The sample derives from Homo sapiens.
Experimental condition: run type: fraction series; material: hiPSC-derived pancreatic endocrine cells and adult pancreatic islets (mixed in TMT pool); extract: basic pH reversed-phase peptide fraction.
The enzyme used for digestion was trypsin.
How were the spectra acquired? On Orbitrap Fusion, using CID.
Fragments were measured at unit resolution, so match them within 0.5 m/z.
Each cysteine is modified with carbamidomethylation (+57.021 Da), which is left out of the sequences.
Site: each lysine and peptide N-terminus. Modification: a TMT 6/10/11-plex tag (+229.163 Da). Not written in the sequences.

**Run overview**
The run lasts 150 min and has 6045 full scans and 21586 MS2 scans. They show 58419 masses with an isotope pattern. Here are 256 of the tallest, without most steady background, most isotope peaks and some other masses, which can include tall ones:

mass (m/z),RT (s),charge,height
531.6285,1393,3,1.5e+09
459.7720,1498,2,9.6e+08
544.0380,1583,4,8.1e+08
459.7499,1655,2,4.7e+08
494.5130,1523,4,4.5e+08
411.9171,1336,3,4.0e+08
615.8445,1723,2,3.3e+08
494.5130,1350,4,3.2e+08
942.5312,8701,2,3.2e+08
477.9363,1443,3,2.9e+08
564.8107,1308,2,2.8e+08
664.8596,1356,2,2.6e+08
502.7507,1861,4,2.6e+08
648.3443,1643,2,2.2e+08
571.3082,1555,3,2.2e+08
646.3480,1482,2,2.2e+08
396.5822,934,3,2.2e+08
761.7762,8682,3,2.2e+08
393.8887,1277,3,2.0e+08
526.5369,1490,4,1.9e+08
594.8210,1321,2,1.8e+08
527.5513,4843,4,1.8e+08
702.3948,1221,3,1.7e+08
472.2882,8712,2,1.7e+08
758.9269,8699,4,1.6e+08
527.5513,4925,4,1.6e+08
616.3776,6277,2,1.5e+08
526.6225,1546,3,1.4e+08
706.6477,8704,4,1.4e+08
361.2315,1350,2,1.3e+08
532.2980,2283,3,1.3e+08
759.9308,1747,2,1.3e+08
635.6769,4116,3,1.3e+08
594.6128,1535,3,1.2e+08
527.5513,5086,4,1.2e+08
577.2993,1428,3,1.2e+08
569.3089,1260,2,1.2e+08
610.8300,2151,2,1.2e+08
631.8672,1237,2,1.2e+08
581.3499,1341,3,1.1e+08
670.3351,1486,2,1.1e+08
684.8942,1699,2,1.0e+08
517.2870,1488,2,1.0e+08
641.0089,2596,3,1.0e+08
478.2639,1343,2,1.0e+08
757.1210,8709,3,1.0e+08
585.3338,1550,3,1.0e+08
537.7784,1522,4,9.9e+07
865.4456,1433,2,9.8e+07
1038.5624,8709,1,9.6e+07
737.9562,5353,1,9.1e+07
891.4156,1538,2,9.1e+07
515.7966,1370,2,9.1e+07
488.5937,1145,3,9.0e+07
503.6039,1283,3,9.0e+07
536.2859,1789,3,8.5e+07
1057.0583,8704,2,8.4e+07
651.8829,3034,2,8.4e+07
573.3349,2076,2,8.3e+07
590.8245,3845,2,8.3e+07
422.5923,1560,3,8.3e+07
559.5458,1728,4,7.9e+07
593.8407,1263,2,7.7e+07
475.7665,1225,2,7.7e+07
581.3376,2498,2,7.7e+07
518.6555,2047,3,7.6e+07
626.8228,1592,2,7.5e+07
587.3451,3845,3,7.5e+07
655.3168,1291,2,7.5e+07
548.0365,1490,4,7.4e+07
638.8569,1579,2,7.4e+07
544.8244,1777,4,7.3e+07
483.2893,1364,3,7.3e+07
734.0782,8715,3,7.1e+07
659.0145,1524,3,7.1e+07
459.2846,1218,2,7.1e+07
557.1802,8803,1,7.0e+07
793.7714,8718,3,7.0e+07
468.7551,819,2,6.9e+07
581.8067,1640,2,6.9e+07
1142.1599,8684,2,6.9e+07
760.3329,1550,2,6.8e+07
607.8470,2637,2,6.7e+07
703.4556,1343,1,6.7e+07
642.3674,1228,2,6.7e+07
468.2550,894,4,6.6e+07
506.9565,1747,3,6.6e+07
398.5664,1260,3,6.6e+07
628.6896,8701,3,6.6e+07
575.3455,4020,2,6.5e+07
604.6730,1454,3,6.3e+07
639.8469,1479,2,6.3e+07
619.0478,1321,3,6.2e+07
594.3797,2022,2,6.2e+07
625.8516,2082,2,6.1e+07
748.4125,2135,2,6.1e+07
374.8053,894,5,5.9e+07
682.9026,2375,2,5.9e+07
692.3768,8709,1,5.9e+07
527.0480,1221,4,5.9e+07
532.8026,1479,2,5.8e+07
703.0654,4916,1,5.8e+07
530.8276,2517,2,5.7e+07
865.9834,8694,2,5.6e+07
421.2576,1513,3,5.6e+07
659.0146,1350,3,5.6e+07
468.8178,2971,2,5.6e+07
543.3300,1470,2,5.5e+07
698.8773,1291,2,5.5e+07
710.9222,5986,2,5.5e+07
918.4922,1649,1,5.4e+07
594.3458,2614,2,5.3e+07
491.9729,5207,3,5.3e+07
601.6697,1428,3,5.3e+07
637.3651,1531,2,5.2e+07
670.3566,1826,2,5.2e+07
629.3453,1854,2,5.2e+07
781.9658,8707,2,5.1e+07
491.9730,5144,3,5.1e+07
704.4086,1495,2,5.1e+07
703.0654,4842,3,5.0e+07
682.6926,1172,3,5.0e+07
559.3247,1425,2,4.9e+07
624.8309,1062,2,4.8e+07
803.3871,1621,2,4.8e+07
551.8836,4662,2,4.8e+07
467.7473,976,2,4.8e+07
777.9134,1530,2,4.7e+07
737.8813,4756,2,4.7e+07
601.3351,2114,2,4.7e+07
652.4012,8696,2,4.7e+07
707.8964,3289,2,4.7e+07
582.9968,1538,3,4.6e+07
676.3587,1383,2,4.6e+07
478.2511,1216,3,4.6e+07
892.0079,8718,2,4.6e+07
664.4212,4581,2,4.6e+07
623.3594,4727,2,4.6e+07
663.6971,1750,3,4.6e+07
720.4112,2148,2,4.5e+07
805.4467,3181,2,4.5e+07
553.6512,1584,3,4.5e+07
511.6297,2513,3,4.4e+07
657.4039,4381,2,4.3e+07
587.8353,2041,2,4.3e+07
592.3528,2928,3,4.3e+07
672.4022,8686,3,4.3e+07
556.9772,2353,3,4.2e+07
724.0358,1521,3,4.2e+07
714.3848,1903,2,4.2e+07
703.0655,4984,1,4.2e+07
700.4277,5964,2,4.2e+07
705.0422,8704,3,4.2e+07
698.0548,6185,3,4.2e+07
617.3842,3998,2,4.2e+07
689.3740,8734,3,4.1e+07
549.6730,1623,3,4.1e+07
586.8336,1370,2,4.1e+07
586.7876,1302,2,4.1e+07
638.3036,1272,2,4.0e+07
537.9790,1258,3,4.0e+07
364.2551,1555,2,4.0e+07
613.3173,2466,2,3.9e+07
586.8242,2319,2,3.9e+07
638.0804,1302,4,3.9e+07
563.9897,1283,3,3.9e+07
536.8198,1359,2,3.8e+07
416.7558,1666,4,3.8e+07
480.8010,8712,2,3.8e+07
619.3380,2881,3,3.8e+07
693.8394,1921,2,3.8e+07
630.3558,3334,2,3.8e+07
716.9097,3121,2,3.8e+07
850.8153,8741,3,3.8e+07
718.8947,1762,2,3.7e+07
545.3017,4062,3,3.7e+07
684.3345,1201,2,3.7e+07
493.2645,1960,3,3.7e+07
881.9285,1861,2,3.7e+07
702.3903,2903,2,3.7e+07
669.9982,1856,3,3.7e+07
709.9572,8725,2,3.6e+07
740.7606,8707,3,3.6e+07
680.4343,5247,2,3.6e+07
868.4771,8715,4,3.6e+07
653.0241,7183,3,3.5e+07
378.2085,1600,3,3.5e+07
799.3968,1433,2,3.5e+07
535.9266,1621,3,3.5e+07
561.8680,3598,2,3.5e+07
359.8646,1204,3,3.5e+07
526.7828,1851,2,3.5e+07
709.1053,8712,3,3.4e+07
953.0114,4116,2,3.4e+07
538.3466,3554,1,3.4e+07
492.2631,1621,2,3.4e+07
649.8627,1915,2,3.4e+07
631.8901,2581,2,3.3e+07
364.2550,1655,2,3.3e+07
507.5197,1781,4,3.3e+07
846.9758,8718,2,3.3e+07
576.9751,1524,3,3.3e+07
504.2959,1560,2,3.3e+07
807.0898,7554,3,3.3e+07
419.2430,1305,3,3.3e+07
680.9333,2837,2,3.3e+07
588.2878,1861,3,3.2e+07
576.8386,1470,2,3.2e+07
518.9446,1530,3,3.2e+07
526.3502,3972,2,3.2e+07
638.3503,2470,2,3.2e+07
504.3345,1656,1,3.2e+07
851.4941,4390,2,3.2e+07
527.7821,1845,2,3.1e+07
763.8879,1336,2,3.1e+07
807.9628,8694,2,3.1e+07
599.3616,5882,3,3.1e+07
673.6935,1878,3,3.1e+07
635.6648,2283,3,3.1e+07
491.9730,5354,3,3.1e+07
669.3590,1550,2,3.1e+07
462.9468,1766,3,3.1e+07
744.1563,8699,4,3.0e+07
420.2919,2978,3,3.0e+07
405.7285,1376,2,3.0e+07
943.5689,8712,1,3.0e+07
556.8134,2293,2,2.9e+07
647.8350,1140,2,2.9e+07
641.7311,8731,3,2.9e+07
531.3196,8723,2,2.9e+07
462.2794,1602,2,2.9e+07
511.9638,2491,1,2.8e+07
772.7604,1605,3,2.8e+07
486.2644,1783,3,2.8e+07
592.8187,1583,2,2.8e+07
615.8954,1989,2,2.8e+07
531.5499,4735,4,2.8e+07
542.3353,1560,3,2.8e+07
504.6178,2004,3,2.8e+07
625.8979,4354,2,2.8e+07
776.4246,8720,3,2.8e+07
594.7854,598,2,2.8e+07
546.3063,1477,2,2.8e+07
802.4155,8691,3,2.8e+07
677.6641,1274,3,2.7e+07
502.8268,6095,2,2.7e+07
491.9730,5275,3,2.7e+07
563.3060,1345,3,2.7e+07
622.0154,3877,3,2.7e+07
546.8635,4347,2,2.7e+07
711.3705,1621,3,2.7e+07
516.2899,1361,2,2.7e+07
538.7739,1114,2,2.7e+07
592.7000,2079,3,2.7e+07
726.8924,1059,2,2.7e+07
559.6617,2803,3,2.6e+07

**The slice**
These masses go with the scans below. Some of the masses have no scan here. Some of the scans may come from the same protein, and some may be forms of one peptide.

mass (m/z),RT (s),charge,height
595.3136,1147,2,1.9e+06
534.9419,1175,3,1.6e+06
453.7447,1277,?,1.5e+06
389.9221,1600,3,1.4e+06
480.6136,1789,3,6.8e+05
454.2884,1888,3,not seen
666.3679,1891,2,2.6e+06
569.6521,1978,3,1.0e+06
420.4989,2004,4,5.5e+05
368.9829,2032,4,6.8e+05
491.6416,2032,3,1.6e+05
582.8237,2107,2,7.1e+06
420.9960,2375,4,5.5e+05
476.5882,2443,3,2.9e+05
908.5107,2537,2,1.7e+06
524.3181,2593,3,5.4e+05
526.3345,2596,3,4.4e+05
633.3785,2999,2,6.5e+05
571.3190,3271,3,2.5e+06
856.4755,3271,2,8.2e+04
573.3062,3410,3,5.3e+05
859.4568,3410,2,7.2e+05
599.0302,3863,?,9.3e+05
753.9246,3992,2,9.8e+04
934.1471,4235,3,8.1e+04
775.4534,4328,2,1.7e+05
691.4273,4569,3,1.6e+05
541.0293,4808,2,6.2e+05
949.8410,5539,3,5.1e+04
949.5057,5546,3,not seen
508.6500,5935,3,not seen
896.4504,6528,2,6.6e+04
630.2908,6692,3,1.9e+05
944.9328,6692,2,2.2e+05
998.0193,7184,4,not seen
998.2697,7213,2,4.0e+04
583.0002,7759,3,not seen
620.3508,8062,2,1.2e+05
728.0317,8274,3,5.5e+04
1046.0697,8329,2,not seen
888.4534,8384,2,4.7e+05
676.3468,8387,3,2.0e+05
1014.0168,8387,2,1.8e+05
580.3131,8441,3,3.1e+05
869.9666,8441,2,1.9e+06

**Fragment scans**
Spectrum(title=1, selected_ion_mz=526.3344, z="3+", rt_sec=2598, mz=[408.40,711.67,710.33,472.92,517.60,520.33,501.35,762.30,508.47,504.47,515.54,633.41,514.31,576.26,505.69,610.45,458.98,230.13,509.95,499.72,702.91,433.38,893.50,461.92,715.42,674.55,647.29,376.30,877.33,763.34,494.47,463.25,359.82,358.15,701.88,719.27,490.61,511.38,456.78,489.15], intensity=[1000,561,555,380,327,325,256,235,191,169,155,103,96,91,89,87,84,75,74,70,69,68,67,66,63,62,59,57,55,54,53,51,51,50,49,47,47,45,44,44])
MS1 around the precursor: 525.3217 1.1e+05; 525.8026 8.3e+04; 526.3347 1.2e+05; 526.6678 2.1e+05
What each peak is: 376.30 -> y1 +K, 463.25 -> y2 +S, 520.33 -> y3 +G, 633.41 -> y4 +L, 762.30 -> y5 +E, 877.33 -> y6 +D, 408.40 -> b3++ +KLD, 472.92 -> b4++ +E, 763.34 -> y5 13C
Proposed sequence: KLDELGSK (confidence 0.99)

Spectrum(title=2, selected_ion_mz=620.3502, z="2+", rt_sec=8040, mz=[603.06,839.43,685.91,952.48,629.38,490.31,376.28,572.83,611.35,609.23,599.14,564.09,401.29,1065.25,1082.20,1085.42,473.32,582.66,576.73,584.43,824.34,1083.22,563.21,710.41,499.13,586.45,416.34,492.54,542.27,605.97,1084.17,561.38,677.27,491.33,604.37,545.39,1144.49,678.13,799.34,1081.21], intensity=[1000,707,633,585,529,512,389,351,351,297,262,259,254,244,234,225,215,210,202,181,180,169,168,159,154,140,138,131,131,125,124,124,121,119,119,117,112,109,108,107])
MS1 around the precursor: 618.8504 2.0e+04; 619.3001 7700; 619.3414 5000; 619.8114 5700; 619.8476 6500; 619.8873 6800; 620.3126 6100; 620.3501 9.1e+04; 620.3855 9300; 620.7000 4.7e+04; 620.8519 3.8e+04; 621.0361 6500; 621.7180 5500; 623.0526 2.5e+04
What each peak is: 401.29 -> y3 +LIR, 677.27 -> y5 +FE, 824.34 -> y6 +F, 416.34 -> b2 +GE, 563.21 -> b3 +F, 710.41 -> b4 +F, 839.43 -> b5 +E, 952.48 -> b6 +L, 545.39 -> b3-H2O, 611.35 -> precursor-H2O++
Proposed sequence: GEFFELIR (confidence 0.99)

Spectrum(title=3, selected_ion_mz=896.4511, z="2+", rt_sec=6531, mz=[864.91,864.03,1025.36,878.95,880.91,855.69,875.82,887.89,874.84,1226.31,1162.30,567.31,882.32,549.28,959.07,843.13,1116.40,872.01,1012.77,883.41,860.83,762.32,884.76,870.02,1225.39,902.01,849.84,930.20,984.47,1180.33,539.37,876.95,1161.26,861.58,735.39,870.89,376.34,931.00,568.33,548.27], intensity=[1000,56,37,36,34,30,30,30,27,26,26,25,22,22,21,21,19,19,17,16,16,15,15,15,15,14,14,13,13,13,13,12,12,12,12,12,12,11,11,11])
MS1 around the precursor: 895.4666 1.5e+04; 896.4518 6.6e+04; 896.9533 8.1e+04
What each peak is: 567.31 -> b3 +SSY, 568.33 -> b3 13C
Proposed sequence: SSYPVM[+15.9949]GFEFQVR (confidence 0.90)

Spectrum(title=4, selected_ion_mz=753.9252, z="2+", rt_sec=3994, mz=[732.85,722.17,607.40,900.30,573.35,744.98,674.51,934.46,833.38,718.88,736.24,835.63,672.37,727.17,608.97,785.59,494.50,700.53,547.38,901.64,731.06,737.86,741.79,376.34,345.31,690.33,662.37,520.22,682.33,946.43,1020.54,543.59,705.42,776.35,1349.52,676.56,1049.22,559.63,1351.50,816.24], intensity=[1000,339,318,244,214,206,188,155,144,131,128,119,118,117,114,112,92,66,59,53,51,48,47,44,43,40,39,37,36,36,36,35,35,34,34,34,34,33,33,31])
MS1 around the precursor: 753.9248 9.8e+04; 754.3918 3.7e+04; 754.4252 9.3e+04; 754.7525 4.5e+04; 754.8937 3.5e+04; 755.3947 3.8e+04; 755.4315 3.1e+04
What each peak is: 376.34 -> y1 +K, 520.22 -> y3 +SG, 607.40 -> y4 +S, 722.17 -> y5 +N[+0.9840], 835.63 -> y6 +L, 934.46 -> y7 +V, 345.31 -> b1 +D, 573.35 -> b3 +ID, 672.37 -> b4 +V, 785.59 -> b5 +L, 900.30 -> b6 +N[+0.9840], 705.42 -> y5-NH3, 744.98 -> precursor-H2O++
Proposed sequence: DIDVLN[+0.9840]SSGK (confidence 0.99)

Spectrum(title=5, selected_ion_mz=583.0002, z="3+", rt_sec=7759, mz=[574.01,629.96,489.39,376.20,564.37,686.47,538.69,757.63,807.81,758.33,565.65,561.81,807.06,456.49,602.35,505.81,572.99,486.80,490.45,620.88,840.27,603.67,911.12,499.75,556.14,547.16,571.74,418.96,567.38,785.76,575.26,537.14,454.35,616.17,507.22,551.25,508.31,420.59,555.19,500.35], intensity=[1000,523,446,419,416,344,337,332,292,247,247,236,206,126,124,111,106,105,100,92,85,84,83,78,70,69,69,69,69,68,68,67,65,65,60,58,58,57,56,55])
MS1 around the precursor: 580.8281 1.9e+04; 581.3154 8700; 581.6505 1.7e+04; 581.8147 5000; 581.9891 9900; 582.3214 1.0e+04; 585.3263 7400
What each peak is: 376.20 -> y1 +K, 489.39 -> y2 +L, 602.35 -> y3 +I, 454.35 -> y6++ +ASM[+15.9949], 507.22 -> b3 +GYG, 840.27 -> b6 +GYI, 420.59 -> b6++, 456.49 -> b7++ +A, 499.75 -> b8++ +S, 629.96 -> b10++ +M[+15.9949]I, 686.47 -> b11++ +L, 564.37 -> b4 or b9-H2O++, 620.88 -> y9++ or b10-H2O++, 490.45 -> y2 13C
Proposed sequence: GYGGYIASM[+15.9949]ILK (confidence 0.99)

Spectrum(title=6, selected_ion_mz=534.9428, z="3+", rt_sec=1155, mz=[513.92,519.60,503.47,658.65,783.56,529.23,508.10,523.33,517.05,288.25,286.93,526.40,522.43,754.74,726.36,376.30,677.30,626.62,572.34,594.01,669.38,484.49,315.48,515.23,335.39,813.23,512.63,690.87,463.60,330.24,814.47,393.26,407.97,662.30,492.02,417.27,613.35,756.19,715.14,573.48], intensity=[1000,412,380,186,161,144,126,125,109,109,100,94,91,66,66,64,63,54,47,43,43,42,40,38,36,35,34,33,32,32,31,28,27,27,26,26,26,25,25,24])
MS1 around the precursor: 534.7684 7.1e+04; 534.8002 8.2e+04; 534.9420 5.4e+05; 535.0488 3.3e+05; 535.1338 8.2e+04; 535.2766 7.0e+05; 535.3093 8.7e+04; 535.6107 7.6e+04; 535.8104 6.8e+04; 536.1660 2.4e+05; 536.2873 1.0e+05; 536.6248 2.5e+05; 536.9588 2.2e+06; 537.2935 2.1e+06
What each peak is: 288.25 -> y2 +LR, 417.27 -> y3 +E, 669.38 -> y5 +HD, 677.30 -> b4, 594.01 -> b9++, 658.65 -> b10++ +E, 330.24 -> a1, 529.23 -> precursor-H2O+++
Proposed sequence: QATM[+15.9949]LGSHDELR (confidence 0.99)

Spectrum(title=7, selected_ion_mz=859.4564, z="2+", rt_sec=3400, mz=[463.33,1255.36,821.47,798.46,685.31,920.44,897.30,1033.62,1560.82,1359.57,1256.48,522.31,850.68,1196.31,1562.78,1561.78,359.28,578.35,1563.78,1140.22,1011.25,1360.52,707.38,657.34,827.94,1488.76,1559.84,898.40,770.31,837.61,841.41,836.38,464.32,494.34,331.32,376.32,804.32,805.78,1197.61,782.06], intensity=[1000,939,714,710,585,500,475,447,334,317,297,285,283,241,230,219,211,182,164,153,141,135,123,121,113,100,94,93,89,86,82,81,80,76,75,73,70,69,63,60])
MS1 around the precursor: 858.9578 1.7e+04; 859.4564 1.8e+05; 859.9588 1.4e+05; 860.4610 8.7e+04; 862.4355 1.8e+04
What each peak is: 376.32 -> y1 +K, 463.33 -> y2 +S, 578.35 -> y3 +D, 707.38 -> y4 +E, 821.47 -> y5 +N, 920.44 -> y6 +V, 1033.62 -> y7 +L, 1359.57 -> y9 +YY, 359.28 -> b1 +E, 522.31 -> b2 +Y, 685.31 -> b3 +Y, 798.46 -> b4 +L, 897.30 -> b5 +V, 1255.36 -> b8 +NED, 804.32 -> y5-NH3, 331.32 -> a1, 494.34 -> a2, 657.34 -> a3, 770.31 -> a4, 850.68 -> precursor-H2O++, 464.32 -> y2 13C, 898.40 -> b5 13C, 1256.48 -> b8 13C, 1360.52 -> y9 13C
Proposed sequence: EYYLVNEDSK (confidence 0.99)

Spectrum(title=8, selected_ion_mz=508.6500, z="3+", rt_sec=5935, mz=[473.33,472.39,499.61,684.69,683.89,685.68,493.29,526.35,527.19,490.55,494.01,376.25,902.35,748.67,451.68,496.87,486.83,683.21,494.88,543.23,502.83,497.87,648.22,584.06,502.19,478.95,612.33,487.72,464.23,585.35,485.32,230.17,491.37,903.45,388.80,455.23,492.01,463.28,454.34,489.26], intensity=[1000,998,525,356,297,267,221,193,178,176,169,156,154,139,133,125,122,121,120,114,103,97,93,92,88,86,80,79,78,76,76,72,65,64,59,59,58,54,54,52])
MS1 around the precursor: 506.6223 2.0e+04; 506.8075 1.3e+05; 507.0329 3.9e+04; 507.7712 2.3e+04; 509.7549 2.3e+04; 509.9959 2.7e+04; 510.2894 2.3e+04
What each peak is: 376.25 -> y1 +K, 473.33 -> y2 +P, 472.39 -> b2 +LE, 585.35 -> b3 +L, 748.67 -> b4 +Y, 526.35 -> b6++ +FR, 454.34 -> b2-H2O, 502.83 -> precursor-H2O+++
Proposed sequence: LELYFRPK (confidence 0.99)

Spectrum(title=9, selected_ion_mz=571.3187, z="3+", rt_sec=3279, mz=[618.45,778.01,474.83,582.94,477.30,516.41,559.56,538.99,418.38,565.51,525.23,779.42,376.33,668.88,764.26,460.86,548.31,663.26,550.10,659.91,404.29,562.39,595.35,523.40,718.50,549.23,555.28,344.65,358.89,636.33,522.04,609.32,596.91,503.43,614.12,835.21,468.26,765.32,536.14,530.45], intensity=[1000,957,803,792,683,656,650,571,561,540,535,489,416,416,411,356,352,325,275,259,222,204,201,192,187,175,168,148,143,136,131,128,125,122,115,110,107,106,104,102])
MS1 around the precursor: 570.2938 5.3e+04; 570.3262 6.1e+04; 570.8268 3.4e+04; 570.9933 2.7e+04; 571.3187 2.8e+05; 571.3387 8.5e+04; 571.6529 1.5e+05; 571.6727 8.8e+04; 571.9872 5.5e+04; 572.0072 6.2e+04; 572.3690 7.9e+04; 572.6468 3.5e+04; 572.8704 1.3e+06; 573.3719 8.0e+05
What each peak is: 376.33 -> y1 +K, 477.30 -> y2 +T, 548.31 -> y3 +A, 663.26 -> y4 +D, 764.26 -> y5 +T, 468.26 -> b2 +TH, 344.65 -> b4++ +YG, 835.21 -> b5 +F, 418.38 -> b5++, 474.83 -> b6++ +L, 525.23 -> b7++ +T, 582.94 -> b8++ +D, 618.45 -> b9++ +A, 668.88 -> b10++ +T, 609.32 -> b9-H2O++, 659.91 -> b10-H2O++, 565.51 -> precursor-H2O+++, 765.32 -> y5 13C
Proposed sequence: THYGFLTDATK (confidence 0.99)

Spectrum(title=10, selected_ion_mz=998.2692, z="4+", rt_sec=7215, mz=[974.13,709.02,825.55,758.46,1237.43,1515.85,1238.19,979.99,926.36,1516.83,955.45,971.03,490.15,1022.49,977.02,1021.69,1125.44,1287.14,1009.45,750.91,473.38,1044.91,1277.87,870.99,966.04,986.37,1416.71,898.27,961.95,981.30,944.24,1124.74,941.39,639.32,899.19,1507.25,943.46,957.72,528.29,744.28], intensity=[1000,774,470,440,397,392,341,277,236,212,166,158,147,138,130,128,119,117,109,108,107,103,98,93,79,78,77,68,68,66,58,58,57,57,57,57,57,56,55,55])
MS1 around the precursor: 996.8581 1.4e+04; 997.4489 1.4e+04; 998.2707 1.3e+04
What each peak is: 473.38 -> y2 +PK, 926.36 -> y6, 974.13 -> y13++, 1009.45 -> y14++ +A, 1044.91 -> y15++ +A, 1125.44 -> y16++ +C, 1237.43 -> y18++ +PQ, 825.55 -> y18+++, 1287.14 -> y19++ +V, 490.15 -> b4++, 1416.71 -> b7 +YCD, 709.02 -> b7++, 1515.85 -> b8 +V, 758.46 -> b8++, 870.99 -> b10++ +PQ, 1022.49 -> b13++ +CAA, 1124.74 -> b5-NH3, 1516.83 -> b8 13C
Proposed sequence: KLYDYCDVPQCAAPSFDCGKPQVEPK at M+1 (confidence 0.90)

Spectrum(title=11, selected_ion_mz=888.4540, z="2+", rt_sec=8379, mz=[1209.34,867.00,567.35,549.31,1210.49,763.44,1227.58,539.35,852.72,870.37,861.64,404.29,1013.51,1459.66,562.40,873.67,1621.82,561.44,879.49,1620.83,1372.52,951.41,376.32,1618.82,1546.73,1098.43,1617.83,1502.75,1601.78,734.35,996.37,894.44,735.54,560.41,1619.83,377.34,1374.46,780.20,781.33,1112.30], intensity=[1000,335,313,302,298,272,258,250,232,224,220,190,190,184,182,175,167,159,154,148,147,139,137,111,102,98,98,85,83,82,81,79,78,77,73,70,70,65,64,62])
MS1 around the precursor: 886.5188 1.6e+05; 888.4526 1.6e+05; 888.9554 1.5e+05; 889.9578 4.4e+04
What each peak is: 549.31 -> y4, 1013.51 -> y8, 1372.52 -> y11 +YPV, 1459.66 -> y12 +S, 404.29 -> b2 +SS, 567.35 -> b3 +Y, 763.44 -> b5 +PV, 894.44 -> b6 +M, 951.41 -> b7 +G, 1098.43 -> b8 +F, 1227.58 -> b9 +E, 1374.46 -> b10 +F, 1502.75 -> b11 +Q, 1601.78 -> b12 +V, 996.37 -> y8-NH3, 376.32 -> a2, 539.35 -> a3, 879.49 -> precursor-H2O++
Proposed sequence: SSYPVMGFEFQVR (confidence 0.99)

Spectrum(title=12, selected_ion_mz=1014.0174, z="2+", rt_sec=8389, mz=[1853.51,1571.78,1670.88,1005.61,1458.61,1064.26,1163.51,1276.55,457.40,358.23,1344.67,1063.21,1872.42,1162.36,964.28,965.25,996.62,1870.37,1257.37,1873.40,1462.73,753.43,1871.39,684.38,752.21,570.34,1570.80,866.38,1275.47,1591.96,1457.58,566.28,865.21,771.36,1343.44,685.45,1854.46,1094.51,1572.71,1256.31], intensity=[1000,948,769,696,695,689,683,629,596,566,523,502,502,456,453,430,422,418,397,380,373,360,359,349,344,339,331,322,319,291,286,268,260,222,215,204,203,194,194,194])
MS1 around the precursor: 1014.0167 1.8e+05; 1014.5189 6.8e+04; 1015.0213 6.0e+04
What each peak is: 566.28 -> y4, 752.21 -> y6 +GE, 865.21 -> y7 +L, 964.28 -> y8 +V, 1256.31 -> y10 +YE, 1343.44 -> y11 +S, 1457.58 -> y12 +N, 1570.80 -> y13 +L, 358.23 -> b1 +Q, 457.40 -> b2 +V, 570.34 -> b3 +L, 684.38 -> b4 +N, 771.36 -> b5 +S, 1162.36 -> b8 +YEV, 1275.47 -> b9 +L, 753.43 -> b5-H2O, 685.45 -> b4 13C
Proposed sequence: QVLNSYEVLGEEFDR (confidence 0.99)

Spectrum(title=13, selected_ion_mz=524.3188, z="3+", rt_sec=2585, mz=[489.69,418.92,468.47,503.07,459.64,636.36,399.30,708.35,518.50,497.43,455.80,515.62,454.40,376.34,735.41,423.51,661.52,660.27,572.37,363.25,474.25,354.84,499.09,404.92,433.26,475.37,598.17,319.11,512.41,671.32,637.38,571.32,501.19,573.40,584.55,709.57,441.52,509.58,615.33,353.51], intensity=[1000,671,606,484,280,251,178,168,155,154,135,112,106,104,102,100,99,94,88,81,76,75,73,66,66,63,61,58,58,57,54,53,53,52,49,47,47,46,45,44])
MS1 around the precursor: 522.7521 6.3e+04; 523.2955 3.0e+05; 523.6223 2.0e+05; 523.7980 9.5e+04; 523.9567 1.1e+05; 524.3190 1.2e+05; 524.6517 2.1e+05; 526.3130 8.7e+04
What each peak is: 376.34 -> y1 +K, 636.36 -> y3 +LM[+15.9949], 735.41 -> y4 +V, 571.32 -> b3 +IVE, 708.35 -> b4 +H, 354.84 -> b4++, 418.92 -> b5++ +Q, 468.47 -> b6++ +V, 518.50 -> precursor-H2O+++, 637.38 -> y3 13C
Proposed sequence: IVEHQVLM[+15.9949]K (confidence 0.95)

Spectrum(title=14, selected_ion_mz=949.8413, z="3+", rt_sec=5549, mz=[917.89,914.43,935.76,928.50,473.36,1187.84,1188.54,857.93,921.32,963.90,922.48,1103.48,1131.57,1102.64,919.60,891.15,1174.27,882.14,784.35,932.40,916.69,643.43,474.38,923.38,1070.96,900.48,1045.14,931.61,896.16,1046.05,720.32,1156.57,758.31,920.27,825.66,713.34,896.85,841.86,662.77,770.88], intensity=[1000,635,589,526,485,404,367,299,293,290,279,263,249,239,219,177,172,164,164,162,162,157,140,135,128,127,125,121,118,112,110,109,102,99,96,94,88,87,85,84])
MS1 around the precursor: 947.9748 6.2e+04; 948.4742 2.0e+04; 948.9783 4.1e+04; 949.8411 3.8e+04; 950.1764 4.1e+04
What each peak is: 473.36 -> y2 +PK, 643.43 -> y4 +GI, 758.31 -> y5 +D, 921.32 -> y6 +Y, 784.35 -> b9++, 914.43 -> b11++ +M[+15.9949]L, 963.90 -> b12++ +V, 1045.14 -> b13++ +Y, 1102.64 -> b14++ +D, 1187.84 -> b16++ +GI, 474.38 -> y2 13C
Proposed sequence: KTCNPTYNEM[+15.9949]LVYDGIPK at M+1 (confidence 0.40); alternatively KTCNPTYN[+0.9840]EM[+15.9949]LVYDGIPK (confidence 0.30); alternatively KTCN[+0.9840]PTYNEM[+15.9949]LVYDGIPK (confidence 0.15)

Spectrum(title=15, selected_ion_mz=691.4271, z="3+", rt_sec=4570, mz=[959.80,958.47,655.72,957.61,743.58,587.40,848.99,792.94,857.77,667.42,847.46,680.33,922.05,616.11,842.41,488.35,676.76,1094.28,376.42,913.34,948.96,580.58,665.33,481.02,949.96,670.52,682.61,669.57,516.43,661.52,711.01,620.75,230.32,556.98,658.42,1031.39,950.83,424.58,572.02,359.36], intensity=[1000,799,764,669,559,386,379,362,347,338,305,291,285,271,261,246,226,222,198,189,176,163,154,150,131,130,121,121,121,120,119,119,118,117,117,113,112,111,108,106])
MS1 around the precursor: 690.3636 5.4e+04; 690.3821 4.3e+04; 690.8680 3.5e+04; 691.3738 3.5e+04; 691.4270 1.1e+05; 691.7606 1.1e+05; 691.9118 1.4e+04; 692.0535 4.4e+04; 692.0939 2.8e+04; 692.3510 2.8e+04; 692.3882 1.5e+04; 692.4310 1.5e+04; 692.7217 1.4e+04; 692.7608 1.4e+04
What each peak is: 376.42 -> y1 +K, 847.46 -> y3 +NK, 424.58 -> y3++, 481.02 -> y4++ +I, 516.43 -> y5++ +A, 580.58 -> y6++ +Q, 616.11 -> y7++ +A, 665.33 -> y8++ +V, 792.94 -> y11++ +VVG, 857.77 -> y12++ +E, 488.35 -> b2 +EE, 587.40 -> b3 +V, 842.41 -> b6 +VGV, 556.98 -> b9++ +AQA, 670.52 -> b11++ +IN, 848.99 -> b12++ +K, 661.52 -> b11-H2O++, 658.42 -> a4, 359.36 -> b1 or y1-NH3, 743.58 -> y10++ or b5
Proposed sequence: EEVVGVAQAINKK (confidence 0.99)

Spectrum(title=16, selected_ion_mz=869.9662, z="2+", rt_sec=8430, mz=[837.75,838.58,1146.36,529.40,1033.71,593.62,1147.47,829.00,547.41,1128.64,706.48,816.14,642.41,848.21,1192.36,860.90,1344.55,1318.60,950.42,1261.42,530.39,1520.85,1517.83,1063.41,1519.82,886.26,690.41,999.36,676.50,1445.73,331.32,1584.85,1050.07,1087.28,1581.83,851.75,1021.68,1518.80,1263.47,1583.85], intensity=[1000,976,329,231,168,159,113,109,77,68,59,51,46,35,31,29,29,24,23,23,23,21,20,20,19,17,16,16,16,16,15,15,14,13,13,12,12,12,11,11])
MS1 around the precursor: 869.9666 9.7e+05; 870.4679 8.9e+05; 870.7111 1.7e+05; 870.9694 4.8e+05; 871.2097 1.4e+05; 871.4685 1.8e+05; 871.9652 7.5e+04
What each peak is: 547.41 -> y5, 1033.71 -> y9, 1146.36 -> y10 +L, 1261.42 -> y11 +D, 593.62 -> b3 +TM[+15.9949]D, 706.48 -> b4 +L, 950.42 -> b6 +PF, 1063.41 -> b7 +L, 1192.36 -> b8 +E, 529.40 -> y5-H2O, 1128.64 -> y10-H2O, 860.90 -> precursor-H2O++, 530.39 -> y5-H2O 13C, 1147.47 -> y10 13C
Proposed sequence: TM[+15.9949]DLPFLEASTLR (confidence 0.99)

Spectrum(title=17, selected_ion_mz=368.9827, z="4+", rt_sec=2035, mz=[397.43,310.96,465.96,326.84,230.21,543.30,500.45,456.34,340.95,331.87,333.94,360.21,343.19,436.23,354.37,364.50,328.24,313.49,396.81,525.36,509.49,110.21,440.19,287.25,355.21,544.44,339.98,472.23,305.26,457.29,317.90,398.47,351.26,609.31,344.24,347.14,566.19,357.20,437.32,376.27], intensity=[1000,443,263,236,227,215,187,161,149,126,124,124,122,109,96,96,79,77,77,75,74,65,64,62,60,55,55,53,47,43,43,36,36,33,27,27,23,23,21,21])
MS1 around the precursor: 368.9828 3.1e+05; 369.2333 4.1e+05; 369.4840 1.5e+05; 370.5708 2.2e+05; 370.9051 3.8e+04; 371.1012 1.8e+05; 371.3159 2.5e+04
What each peak is: 376.27 -> y1 +K, 397.43 -> y5++, 465.96 -> y6++ +H, 310.96 -> y6+++, 509.49 -> y7++ +S, 343.19 -> b1 +I, 456.34 -> b2 +L, 543.30 -> b3 +S, 340.95 -> b4++ +H, 500.45 -> y7-H2O++, 525.36 -> b3-H2O, 331.87 -> b4-H2O++, 360.21 -> b5-H2O++ or y4-NH3++, 364.50 -> precursor-H2O++++, 110.21 -> imm. H, 457.29 -> b2 13C, 544.44 -> b3 13C
Proposed sequence: ILSHGGFRK (confidence 0.99)

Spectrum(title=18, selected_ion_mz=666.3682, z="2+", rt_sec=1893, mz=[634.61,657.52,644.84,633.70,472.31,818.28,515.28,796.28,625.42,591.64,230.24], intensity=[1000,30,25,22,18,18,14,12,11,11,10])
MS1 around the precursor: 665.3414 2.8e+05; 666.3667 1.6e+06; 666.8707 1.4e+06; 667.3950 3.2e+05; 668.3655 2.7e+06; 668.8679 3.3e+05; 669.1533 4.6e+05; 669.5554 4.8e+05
What each peak is: 472.31 -> b2 +LE, 657.52 -> precursor-H2O++
Proposed sequence: LEM[+15.9949]SYSK (confidence 0.60)

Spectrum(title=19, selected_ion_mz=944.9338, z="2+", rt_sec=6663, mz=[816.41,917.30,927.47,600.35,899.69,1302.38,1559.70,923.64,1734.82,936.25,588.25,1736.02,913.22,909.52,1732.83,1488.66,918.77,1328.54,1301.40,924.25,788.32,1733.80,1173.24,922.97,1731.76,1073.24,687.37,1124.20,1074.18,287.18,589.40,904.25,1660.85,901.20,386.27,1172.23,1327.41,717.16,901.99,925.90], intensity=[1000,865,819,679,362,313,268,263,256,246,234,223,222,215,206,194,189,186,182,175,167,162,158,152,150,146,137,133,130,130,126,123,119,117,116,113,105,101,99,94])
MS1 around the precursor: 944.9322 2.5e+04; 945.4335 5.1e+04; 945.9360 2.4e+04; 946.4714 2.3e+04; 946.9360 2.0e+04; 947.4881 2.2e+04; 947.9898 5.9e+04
What each peak is: 588.25 -> y4, 717.16 -> y5 +E, 816.41 -> y6 +V, 1327.41 -> y10, 1073.24 -> b7, 1301.40 -> b9 +VE, 936.25 -> precursor-H2O++
Proposed sequence: TACGFCFVEYYSR (confidence 0.90)

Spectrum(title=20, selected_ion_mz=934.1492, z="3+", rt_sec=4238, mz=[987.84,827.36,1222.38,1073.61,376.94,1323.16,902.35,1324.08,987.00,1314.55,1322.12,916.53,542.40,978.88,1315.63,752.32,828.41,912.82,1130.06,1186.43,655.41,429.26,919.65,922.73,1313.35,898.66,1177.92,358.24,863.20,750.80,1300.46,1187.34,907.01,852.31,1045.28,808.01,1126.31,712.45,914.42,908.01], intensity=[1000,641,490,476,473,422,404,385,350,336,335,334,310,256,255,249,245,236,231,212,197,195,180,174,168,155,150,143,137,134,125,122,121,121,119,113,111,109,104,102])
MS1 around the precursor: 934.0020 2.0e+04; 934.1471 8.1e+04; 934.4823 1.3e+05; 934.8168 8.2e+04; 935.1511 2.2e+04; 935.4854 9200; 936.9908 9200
What each peak is: 752.32 -> y4, 1126.31 -> y8, 1314.55 -> y10 +ST, 750.80 -> y11++ +W, 808.01 -> y12++ +N, 987.84 -> y16++, 1045.28 -> y17++ +D, 1073.61 -> y18++ +G, 1130.06 -> y19++ +L, 1222.38 -> y21++ +AL, 358.24 -> b1 +Q, 429.26 -> b2 +A, 542.40 -> b3 +L, 655.41 -> b4 +L, 712.45 -> b5 +G, 827.36 -> b6 +D, 914.42 -> b7 +S, 1300.46 -> b11, 376.94 -> y3-H2O or y4++, 1186.43 -> b10 or y20++, 828.41 -> b6 13C, 1315.63 -> y10 13C
Proposed sequence: QALLGDSGSQNWSTGTTDKYGR (confidence 0.99)

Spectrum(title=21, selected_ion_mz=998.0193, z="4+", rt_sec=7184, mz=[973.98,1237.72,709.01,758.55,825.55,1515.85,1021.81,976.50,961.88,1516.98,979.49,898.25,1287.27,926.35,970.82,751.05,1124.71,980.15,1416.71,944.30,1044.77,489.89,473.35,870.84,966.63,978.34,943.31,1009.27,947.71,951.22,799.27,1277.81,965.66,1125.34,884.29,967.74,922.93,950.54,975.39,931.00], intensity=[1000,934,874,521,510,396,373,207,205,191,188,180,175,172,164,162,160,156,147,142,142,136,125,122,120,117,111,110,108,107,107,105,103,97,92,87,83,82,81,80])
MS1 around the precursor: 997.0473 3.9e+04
What each peak is: 473.35 -> y2 +PK, 926.35 -> y6, 751.05 -> y9++ +CGK, 973.98 -> y13++, 1125.34 -> y16++ +CAA, 1237.72 -> y18++ +PQ, 825.55 -> y18+++, 1287.27 -> y19++ +V, 489.89 -> b4++, 1416.71 -> b7 +YCD, 709.01 -> b7++, 1515.85 -> b8 +V, 758.55 -> b8++, 870.84 -> b10++ +PQ, 951.22 -> b11++ +C, 1021.81 -> b13++ or b20+++, 1516.98 -> b8 13C
Proposed sequence: KLYDYCDVPQCAAPSFDCGKPQVEPK (confidence 0.90)

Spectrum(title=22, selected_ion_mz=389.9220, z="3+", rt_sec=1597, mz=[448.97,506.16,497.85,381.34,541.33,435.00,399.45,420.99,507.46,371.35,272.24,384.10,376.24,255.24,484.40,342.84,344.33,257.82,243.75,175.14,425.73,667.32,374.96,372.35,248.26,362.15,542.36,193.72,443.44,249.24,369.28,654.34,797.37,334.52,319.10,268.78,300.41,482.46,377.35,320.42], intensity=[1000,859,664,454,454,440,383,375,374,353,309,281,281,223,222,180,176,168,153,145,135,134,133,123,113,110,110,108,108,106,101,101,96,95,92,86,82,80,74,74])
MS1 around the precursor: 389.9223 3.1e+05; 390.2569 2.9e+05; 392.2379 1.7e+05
What each peak is: 175.14 -> y1 +R, 272.24 -> y2 +P, 371.35 -> y3 +V, 484.40 -> y4 +L, 541.33 -> y5 +G, 654.34 -> y6 +L, 193.72 -> b1++ +R, 257.82 -> b2++ +Q, 342.84 -> b4++ +LG, 399.45 -> b5++ +L, 448.97 -> b6++ +V, 255.24 -> y2-NH3, 384.10 -> precursor-H2O+++, 372.35 -> y3 13C, 542.36 -> y5 13C
Proposed sequence: RQLGLVPR (confidence 0.99)

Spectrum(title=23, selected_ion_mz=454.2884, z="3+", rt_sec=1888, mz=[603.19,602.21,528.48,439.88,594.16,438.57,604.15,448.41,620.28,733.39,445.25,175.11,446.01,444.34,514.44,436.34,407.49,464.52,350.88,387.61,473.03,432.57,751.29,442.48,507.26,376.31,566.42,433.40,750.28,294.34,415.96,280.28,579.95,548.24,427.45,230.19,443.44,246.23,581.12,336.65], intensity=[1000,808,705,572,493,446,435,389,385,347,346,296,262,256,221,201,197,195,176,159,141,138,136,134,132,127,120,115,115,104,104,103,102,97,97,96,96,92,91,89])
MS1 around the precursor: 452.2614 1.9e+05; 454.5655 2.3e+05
What each peak is: 175.11 -> y1 +R, 548.24 -> y4 +NQM, 387.61 -> y6++ +LI, 294.34 -> b1++ +K, 350.88 -> b2++ +L, 407.49 -> b3++ +I, 464.52 -> b4++ +N, 528.48 -> b5++ +Q, 594.16 -> b6++ +M, 448.41 -> precursor-H2O+++
Proposed sequence: KLINQMR (confidence 0.99)

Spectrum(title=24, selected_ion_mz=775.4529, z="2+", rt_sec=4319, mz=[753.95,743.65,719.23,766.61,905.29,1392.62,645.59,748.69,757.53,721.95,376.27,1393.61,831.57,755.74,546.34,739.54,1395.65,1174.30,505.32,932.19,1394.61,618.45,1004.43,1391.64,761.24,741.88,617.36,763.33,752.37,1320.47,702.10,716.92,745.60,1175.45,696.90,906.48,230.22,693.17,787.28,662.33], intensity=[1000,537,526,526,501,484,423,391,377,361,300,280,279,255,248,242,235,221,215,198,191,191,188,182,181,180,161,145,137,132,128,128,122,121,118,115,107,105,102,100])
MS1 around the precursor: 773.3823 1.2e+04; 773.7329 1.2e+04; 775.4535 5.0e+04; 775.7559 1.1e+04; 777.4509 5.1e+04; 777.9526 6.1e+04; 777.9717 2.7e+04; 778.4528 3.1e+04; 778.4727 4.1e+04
What each peak is: 376.27 -> y1 +K, 505.32 -> y2 +E, 618.45 -> y3 +I, 719.23 -> y4 +T, 905.29 -> y5 +W, 1004.43 -> y6 +V, 546.34 -> b3 +STQ, 645.59 -> b4 +V, 831.57 -> b5 +W, 617.36 -> y8++ or a4, 766.61 -> precursor-H2O++, 906.48 -> y5 13C
Proposed sequence: STQVWTIEK (confidence 0.99)

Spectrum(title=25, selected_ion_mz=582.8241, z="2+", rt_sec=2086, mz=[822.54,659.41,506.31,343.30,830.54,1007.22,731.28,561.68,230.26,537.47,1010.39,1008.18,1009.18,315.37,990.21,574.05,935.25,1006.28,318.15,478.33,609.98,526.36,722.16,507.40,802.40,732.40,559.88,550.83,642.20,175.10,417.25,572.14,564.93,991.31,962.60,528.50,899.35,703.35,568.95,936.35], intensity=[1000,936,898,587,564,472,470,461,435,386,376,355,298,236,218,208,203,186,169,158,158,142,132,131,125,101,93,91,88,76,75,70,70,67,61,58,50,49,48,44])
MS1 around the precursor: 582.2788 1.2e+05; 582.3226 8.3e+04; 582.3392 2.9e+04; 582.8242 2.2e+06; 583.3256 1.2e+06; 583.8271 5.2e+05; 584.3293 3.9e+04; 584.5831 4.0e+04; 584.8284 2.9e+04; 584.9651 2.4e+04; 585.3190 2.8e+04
What each peak is: 175.10 -> y1 +R, 659.41 -> y5, 822.54 -> y6 +Y, 343.30 -> b1 +L, 506.31 -> b2 +Y, 731.28 -> b4 +PQ, 830.54 -> b5 +V, 318.15 -> y2-NH3, 417.25 -> y3-NH3, 642.20 -> y5-NH3, 315.37 -> a1, 478.33 -> a2, 703.35 -> a4, 962.60 -> a6, 574.05 -> precursor-H2O++, 507.40 -> b2 13C, 732.40 -> b4 13C
Proposed sequence: LYPQVCR (confidence 0.99)

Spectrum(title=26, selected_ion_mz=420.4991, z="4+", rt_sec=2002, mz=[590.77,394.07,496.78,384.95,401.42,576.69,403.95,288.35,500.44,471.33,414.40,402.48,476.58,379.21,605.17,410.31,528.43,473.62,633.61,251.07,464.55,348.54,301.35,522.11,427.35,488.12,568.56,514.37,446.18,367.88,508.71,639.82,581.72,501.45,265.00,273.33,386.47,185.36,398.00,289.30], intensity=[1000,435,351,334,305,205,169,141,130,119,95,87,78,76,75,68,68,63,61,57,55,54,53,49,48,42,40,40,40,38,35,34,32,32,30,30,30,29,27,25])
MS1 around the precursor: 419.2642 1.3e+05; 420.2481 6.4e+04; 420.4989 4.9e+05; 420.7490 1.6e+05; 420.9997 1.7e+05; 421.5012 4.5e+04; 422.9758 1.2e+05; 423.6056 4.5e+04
What each peak is: 288.35 -> y2 +LR, 401.42 -> y3 +I, 500.44 -> y4 +V, 367.88 -> y6++ +PH, 496.78 -> y8++ +TR, 576.69 -> y9++ +C, 384.95 -> y9+++, 403.95 -> y10+++ +G, 633.61 -> y11++ +G, 301.35 -> b1 +A, 414.40 -> b2 +L, 471.33 -> b3 +G, 528.43 -> b4 +G, 590.77 -> b9++, 394.07 -> b9+++, 273.33 -> a1, 402.48 -> y3 13C, 501.45 -> y4 13C
Proposed sequence: ALGGCTRPHVILR (confidence 0.99)

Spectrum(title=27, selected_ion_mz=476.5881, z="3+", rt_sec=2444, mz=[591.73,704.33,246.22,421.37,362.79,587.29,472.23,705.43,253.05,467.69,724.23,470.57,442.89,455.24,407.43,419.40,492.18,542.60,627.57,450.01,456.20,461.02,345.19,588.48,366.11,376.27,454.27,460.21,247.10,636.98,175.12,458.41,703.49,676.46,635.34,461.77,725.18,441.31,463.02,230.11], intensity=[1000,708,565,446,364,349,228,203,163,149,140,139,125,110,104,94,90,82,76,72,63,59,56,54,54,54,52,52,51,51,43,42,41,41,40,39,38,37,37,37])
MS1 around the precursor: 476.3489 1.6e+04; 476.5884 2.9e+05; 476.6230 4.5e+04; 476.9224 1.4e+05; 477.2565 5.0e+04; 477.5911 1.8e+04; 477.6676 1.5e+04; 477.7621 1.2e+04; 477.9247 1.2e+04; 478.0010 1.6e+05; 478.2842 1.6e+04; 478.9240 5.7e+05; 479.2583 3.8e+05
What each peak is: 175.12 -> y1 +R, 246.22 -> y2 +A, 472.23 -> y4 +PE, 587.29 -> y5 +D, 724.23 -> y6 +H, 362.79 -> y6++, 419.40 -> y7++ +L, 542.60 -> y9++ +FV, 345.19 -> b1 +D, 492.18 -> b2 +F, 704.33 -> b4 +VL, 421.37 -> b5++ +H, 591.73 -> b8++ +DPE, 627.57 -> b9++ +A, 454.27 -> y4-H2O, 455.24 -> y4-NH3, 588.48 -> y5 13C, 705.43 -> b4 13C, 725.18 -> y6 13C
Proposed sequence: DFVLHDPEAR (confidence 0.99)

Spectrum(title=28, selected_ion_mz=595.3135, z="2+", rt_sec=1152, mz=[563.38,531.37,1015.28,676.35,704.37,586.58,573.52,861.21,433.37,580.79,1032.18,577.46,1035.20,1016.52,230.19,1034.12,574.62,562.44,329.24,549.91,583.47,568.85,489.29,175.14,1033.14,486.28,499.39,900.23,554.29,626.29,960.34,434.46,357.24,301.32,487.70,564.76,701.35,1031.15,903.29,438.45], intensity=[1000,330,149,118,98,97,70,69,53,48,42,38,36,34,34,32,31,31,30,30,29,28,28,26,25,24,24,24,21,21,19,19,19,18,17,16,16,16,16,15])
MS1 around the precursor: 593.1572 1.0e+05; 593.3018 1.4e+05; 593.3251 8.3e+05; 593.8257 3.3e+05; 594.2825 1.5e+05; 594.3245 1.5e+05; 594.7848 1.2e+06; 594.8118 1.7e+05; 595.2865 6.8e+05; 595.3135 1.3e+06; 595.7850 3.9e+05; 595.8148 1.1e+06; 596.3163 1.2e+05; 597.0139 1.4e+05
What each peak is: 175.14 -> y1 +R, 486.28 -> y4 +PVD, 329.24 -> b1 +V, 489.29 -> b2 +C, 704.37 -> b4 +TN, 562.44 -> a3, 676.35 -> a4, 586.58 -> precursor-H2O++
Proposed sequence: VCTNPVDR (confidence 0.98)

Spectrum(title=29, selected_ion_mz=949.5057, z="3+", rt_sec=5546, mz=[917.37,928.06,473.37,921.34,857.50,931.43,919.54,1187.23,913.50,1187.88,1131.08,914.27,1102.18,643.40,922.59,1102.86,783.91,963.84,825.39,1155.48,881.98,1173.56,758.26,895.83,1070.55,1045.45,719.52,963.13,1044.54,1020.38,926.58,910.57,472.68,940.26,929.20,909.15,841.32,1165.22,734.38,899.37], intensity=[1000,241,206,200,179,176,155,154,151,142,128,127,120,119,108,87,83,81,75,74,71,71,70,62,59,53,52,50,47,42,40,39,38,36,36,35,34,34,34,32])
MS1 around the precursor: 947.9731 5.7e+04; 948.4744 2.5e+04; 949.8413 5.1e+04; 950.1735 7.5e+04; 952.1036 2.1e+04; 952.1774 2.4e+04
What each peak is: 473.37 -> y2 +PK, 643.40 -> y4 +GI, 758.26 -> y5 +D, 921.34 -> y6 +Y, 1020.38 -> y7 +V, 719.52 -> b8++, 783.91 -> b9++ +E, 857.50 -> b10++ +M[+15.9949], 963.84 -> b12++ +LV, 1102.86 -> b14++ +YD, 1187.88 -> b16++ +GI
Proposed sequence: KTCNPTYNEM[+15.9949]LVYDGIPK (confidence 0.99)

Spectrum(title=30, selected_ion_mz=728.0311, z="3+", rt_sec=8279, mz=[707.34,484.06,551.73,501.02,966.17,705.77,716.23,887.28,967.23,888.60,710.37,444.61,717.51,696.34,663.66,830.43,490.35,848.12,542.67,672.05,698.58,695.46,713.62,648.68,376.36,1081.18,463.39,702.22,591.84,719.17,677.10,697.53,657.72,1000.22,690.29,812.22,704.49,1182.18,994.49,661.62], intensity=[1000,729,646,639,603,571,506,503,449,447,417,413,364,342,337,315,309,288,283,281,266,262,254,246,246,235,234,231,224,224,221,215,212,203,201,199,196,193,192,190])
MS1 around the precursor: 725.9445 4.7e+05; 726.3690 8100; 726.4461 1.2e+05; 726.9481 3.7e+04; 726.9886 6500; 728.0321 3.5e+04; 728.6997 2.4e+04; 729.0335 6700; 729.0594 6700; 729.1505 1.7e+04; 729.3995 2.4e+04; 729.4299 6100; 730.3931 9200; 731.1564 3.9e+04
What each peak is: 966.17 -> y8, 1081.18 -> y9 +D, 1182.18 -> y10 +T, 591.84 -> y10++, 677.10 -> y12++ +GI, 490.35 -> b2 +FL, 830.43 -> b6, 887.28 -> b7 +G, 551.73 -> b9++ +IT, 657.72 -> b11++ +DP, 812.22 -> b6-H2O, 967.23 -> y8 13C
Proposed sequence: FLPGSVGITDPCESGNFR (confidence 0.85)

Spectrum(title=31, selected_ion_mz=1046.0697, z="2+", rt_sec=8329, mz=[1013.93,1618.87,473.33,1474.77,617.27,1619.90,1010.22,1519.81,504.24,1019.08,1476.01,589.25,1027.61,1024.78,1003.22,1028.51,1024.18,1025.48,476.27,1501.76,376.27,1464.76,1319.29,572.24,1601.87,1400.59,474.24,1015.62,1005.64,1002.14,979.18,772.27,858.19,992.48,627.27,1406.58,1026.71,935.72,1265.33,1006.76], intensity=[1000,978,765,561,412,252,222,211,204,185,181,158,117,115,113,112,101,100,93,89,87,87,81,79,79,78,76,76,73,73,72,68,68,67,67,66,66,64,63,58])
What each peak is: 376.27 -> y1 +K, 473.33 -> y2 +P, 1474.77 -> y12, 504.24 -> b2 +NC, 617.27 -> b3 +I, 1406.58 -> b11, 1519.81 -> b12 +L, 1618.87 -> b13 +V, 1027.61 -> b8-NH3, 1501.76 -> b12-H2O, 1601.87 -> b13-NH3, 476.27 -> a2, 589.25 -> a3, 474.24 -> y2 13C, 1619.90 -> b13 13C
Proposed sequence: NCIPGSADFQSLVPK (confidence 0.99)

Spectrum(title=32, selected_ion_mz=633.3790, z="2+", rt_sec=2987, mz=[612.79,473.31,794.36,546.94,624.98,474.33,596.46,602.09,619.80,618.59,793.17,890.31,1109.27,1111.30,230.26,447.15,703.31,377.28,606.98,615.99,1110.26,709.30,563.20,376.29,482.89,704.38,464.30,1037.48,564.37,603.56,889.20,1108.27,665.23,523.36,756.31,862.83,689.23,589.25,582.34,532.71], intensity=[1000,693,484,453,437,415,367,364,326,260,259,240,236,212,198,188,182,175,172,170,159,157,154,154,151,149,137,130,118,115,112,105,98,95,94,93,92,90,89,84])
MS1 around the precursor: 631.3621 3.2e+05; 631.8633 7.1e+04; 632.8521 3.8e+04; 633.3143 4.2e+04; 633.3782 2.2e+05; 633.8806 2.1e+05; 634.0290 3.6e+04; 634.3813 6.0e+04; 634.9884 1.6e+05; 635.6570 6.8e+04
What each peak is: 376.29 -> y1 +K, 473.31 -> y2 +P, 602.09 -> y3 +E, 703.31 -> y4 +T, 889.20 -> y6 +SV, 377.28 -> b1 +F, 464.30 -> b2 +S, 563.20 -> b3 +V, 793.17 -> b5 +TE, 890.31 -> b6 +P
Proposed sequence: FSVTEPK (confidence 0.99)

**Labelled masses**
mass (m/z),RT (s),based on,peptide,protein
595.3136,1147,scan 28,VCTNPVDR,GTF3C5
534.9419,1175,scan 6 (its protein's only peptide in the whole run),QATM[+15.9949]LGSHDELR,POLR1A (rests on one peptide)
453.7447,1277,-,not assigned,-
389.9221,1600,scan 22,RQLGLVPR,NUP98
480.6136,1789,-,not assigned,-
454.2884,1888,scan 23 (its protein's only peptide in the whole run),KLINQMR,WDR36 (rests on one peptide)
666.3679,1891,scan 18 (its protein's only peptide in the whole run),LEM[+15.9949]SYSK (uncertain),"DPAGT1, if the peptide is right (rests on one peptide)"
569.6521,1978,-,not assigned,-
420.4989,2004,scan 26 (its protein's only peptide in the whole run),ALGGCTRPHVILR,WDR6 (rests on one peptide)
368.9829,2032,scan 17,ILSHGGFRK,ILF2
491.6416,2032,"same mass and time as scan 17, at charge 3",ILSHGGFRK,ILF2
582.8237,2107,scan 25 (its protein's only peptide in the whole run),LYPQVCR,EDIL3 (rests on one peptide)
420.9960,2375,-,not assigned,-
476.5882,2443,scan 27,DFVLHDPEAR,DPP10
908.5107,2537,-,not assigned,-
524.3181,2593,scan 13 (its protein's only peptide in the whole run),IVEHQVLM[+15.9949]K,CAMK4 (rests on one peptide)
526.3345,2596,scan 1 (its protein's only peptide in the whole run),KLDELGSK,CLDN11 (rests on one peptide)
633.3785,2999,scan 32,FSVTEPK,FREM2
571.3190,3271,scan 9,THYGFLTDATK,FREM2
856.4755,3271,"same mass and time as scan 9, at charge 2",THYGFLTDATK,FREM2
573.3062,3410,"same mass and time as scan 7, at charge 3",EYYLVNEDSK,FREM2
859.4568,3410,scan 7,EYYLVNEDSK,FREM2
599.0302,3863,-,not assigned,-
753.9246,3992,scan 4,DIDVLN[+0.9840]SSGK,SMARCA1
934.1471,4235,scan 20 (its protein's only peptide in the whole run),QALLGDSGSQNWSTGTTDKYGR,STX6 (rests on one peptide)
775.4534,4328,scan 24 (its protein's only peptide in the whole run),STQVWTIEK,KIF13A (rests on one peptide)
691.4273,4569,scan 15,EEVVGVAQAINKK,PDE5A
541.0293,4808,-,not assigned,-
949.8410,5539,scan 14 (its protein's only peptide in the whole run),KTCNPTYNEM[+15.9949]LVYDGIPK at M+1 (uncertain),PIK3C2B (rests on one peptide)
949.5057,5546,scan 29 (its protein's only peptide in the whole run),KTCNPTYNEM[+15.9949]LVYDGIPK,PIK3C2B (rests on one peptide)
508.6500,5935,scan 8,LELYFRPK,GTF3C5
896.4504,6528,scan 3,SSYPVM[+15.9949]GFEFQVR,WDFY1
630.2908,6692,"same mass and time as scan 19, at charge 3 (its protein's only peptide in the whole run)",TACGFCFVEYYSR,NCBP2 (rests on one peptide)
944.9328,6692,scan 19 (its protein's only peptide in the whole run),TACGFCFVEYYSR,NCBP2 (rests on one peptide)
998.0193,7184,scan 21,KLYDYCDVPQCAAPSFDCGKPQVEPK,PLG
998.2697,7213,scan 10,KLYDYCDVPQCAAPSFDCGKPQVEPK at M+1,PLG
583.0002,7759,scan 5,GYGGYIASM[+15.9949]ILK,DPP10
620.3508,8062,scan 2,GEFFELIR,PDE5A
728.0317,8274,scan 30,FLPGSVGITDPCESGNFR,ILF2
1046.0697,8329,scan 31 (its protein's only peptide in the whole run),NCIPGSADFQSLVPK,KALRN (rests on one peptide)
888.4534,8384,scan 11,SSYPVMGFEFQVR,WDFY1
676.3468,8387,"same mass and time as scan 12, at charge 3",QVLNSYEVLGEEFDR,HAUS4
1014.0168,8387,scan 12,QVLNSYEVLGEEFDR,HAUS4
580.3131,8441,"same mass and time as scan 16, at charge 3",TM[+15.9949]DLPFLEASTLR,PLCG1
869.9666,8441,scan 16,TM[+15.9949]DLPFLEASTLR,PLCG1

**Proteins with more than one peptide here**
- Scans 2 and 15: 2 peptides of cGMP-specific 3',5'-cyclic phosphodiesterase (PDE5A, O76074). These scans cover residues 276-288 and 733-740 of its 875 residues.
- Scans 5 and 27: 2 peptides of Inactive dipeptidyl peptidase 10 (DPP10, Q8N608). These scans cover residues 78-87 and 651-662 of its 796 residues.
- Scans 7, 9 and 32: 3 peptides of FRAS1-related extracellular matrix protein 2 (FREM2, Q5SZK8). These scans cover residues 1776-1785, 2258-2264 and 2591-2601 of its 3169 residues.
- Scans 8 and 28: 2 peptides of General transcription factor 3C polypeptide 5 (GTF3C5, Q9Y5Q8). These scans cover residues 60-67 and 241-248 of its 519 residues.
- Scans 17 and 30: 2 peptides of Interleukin enhancer-binding factor 2 (ILF2, Q12905). These scans cover residues 280-297 and 320-328 of its 390 residues.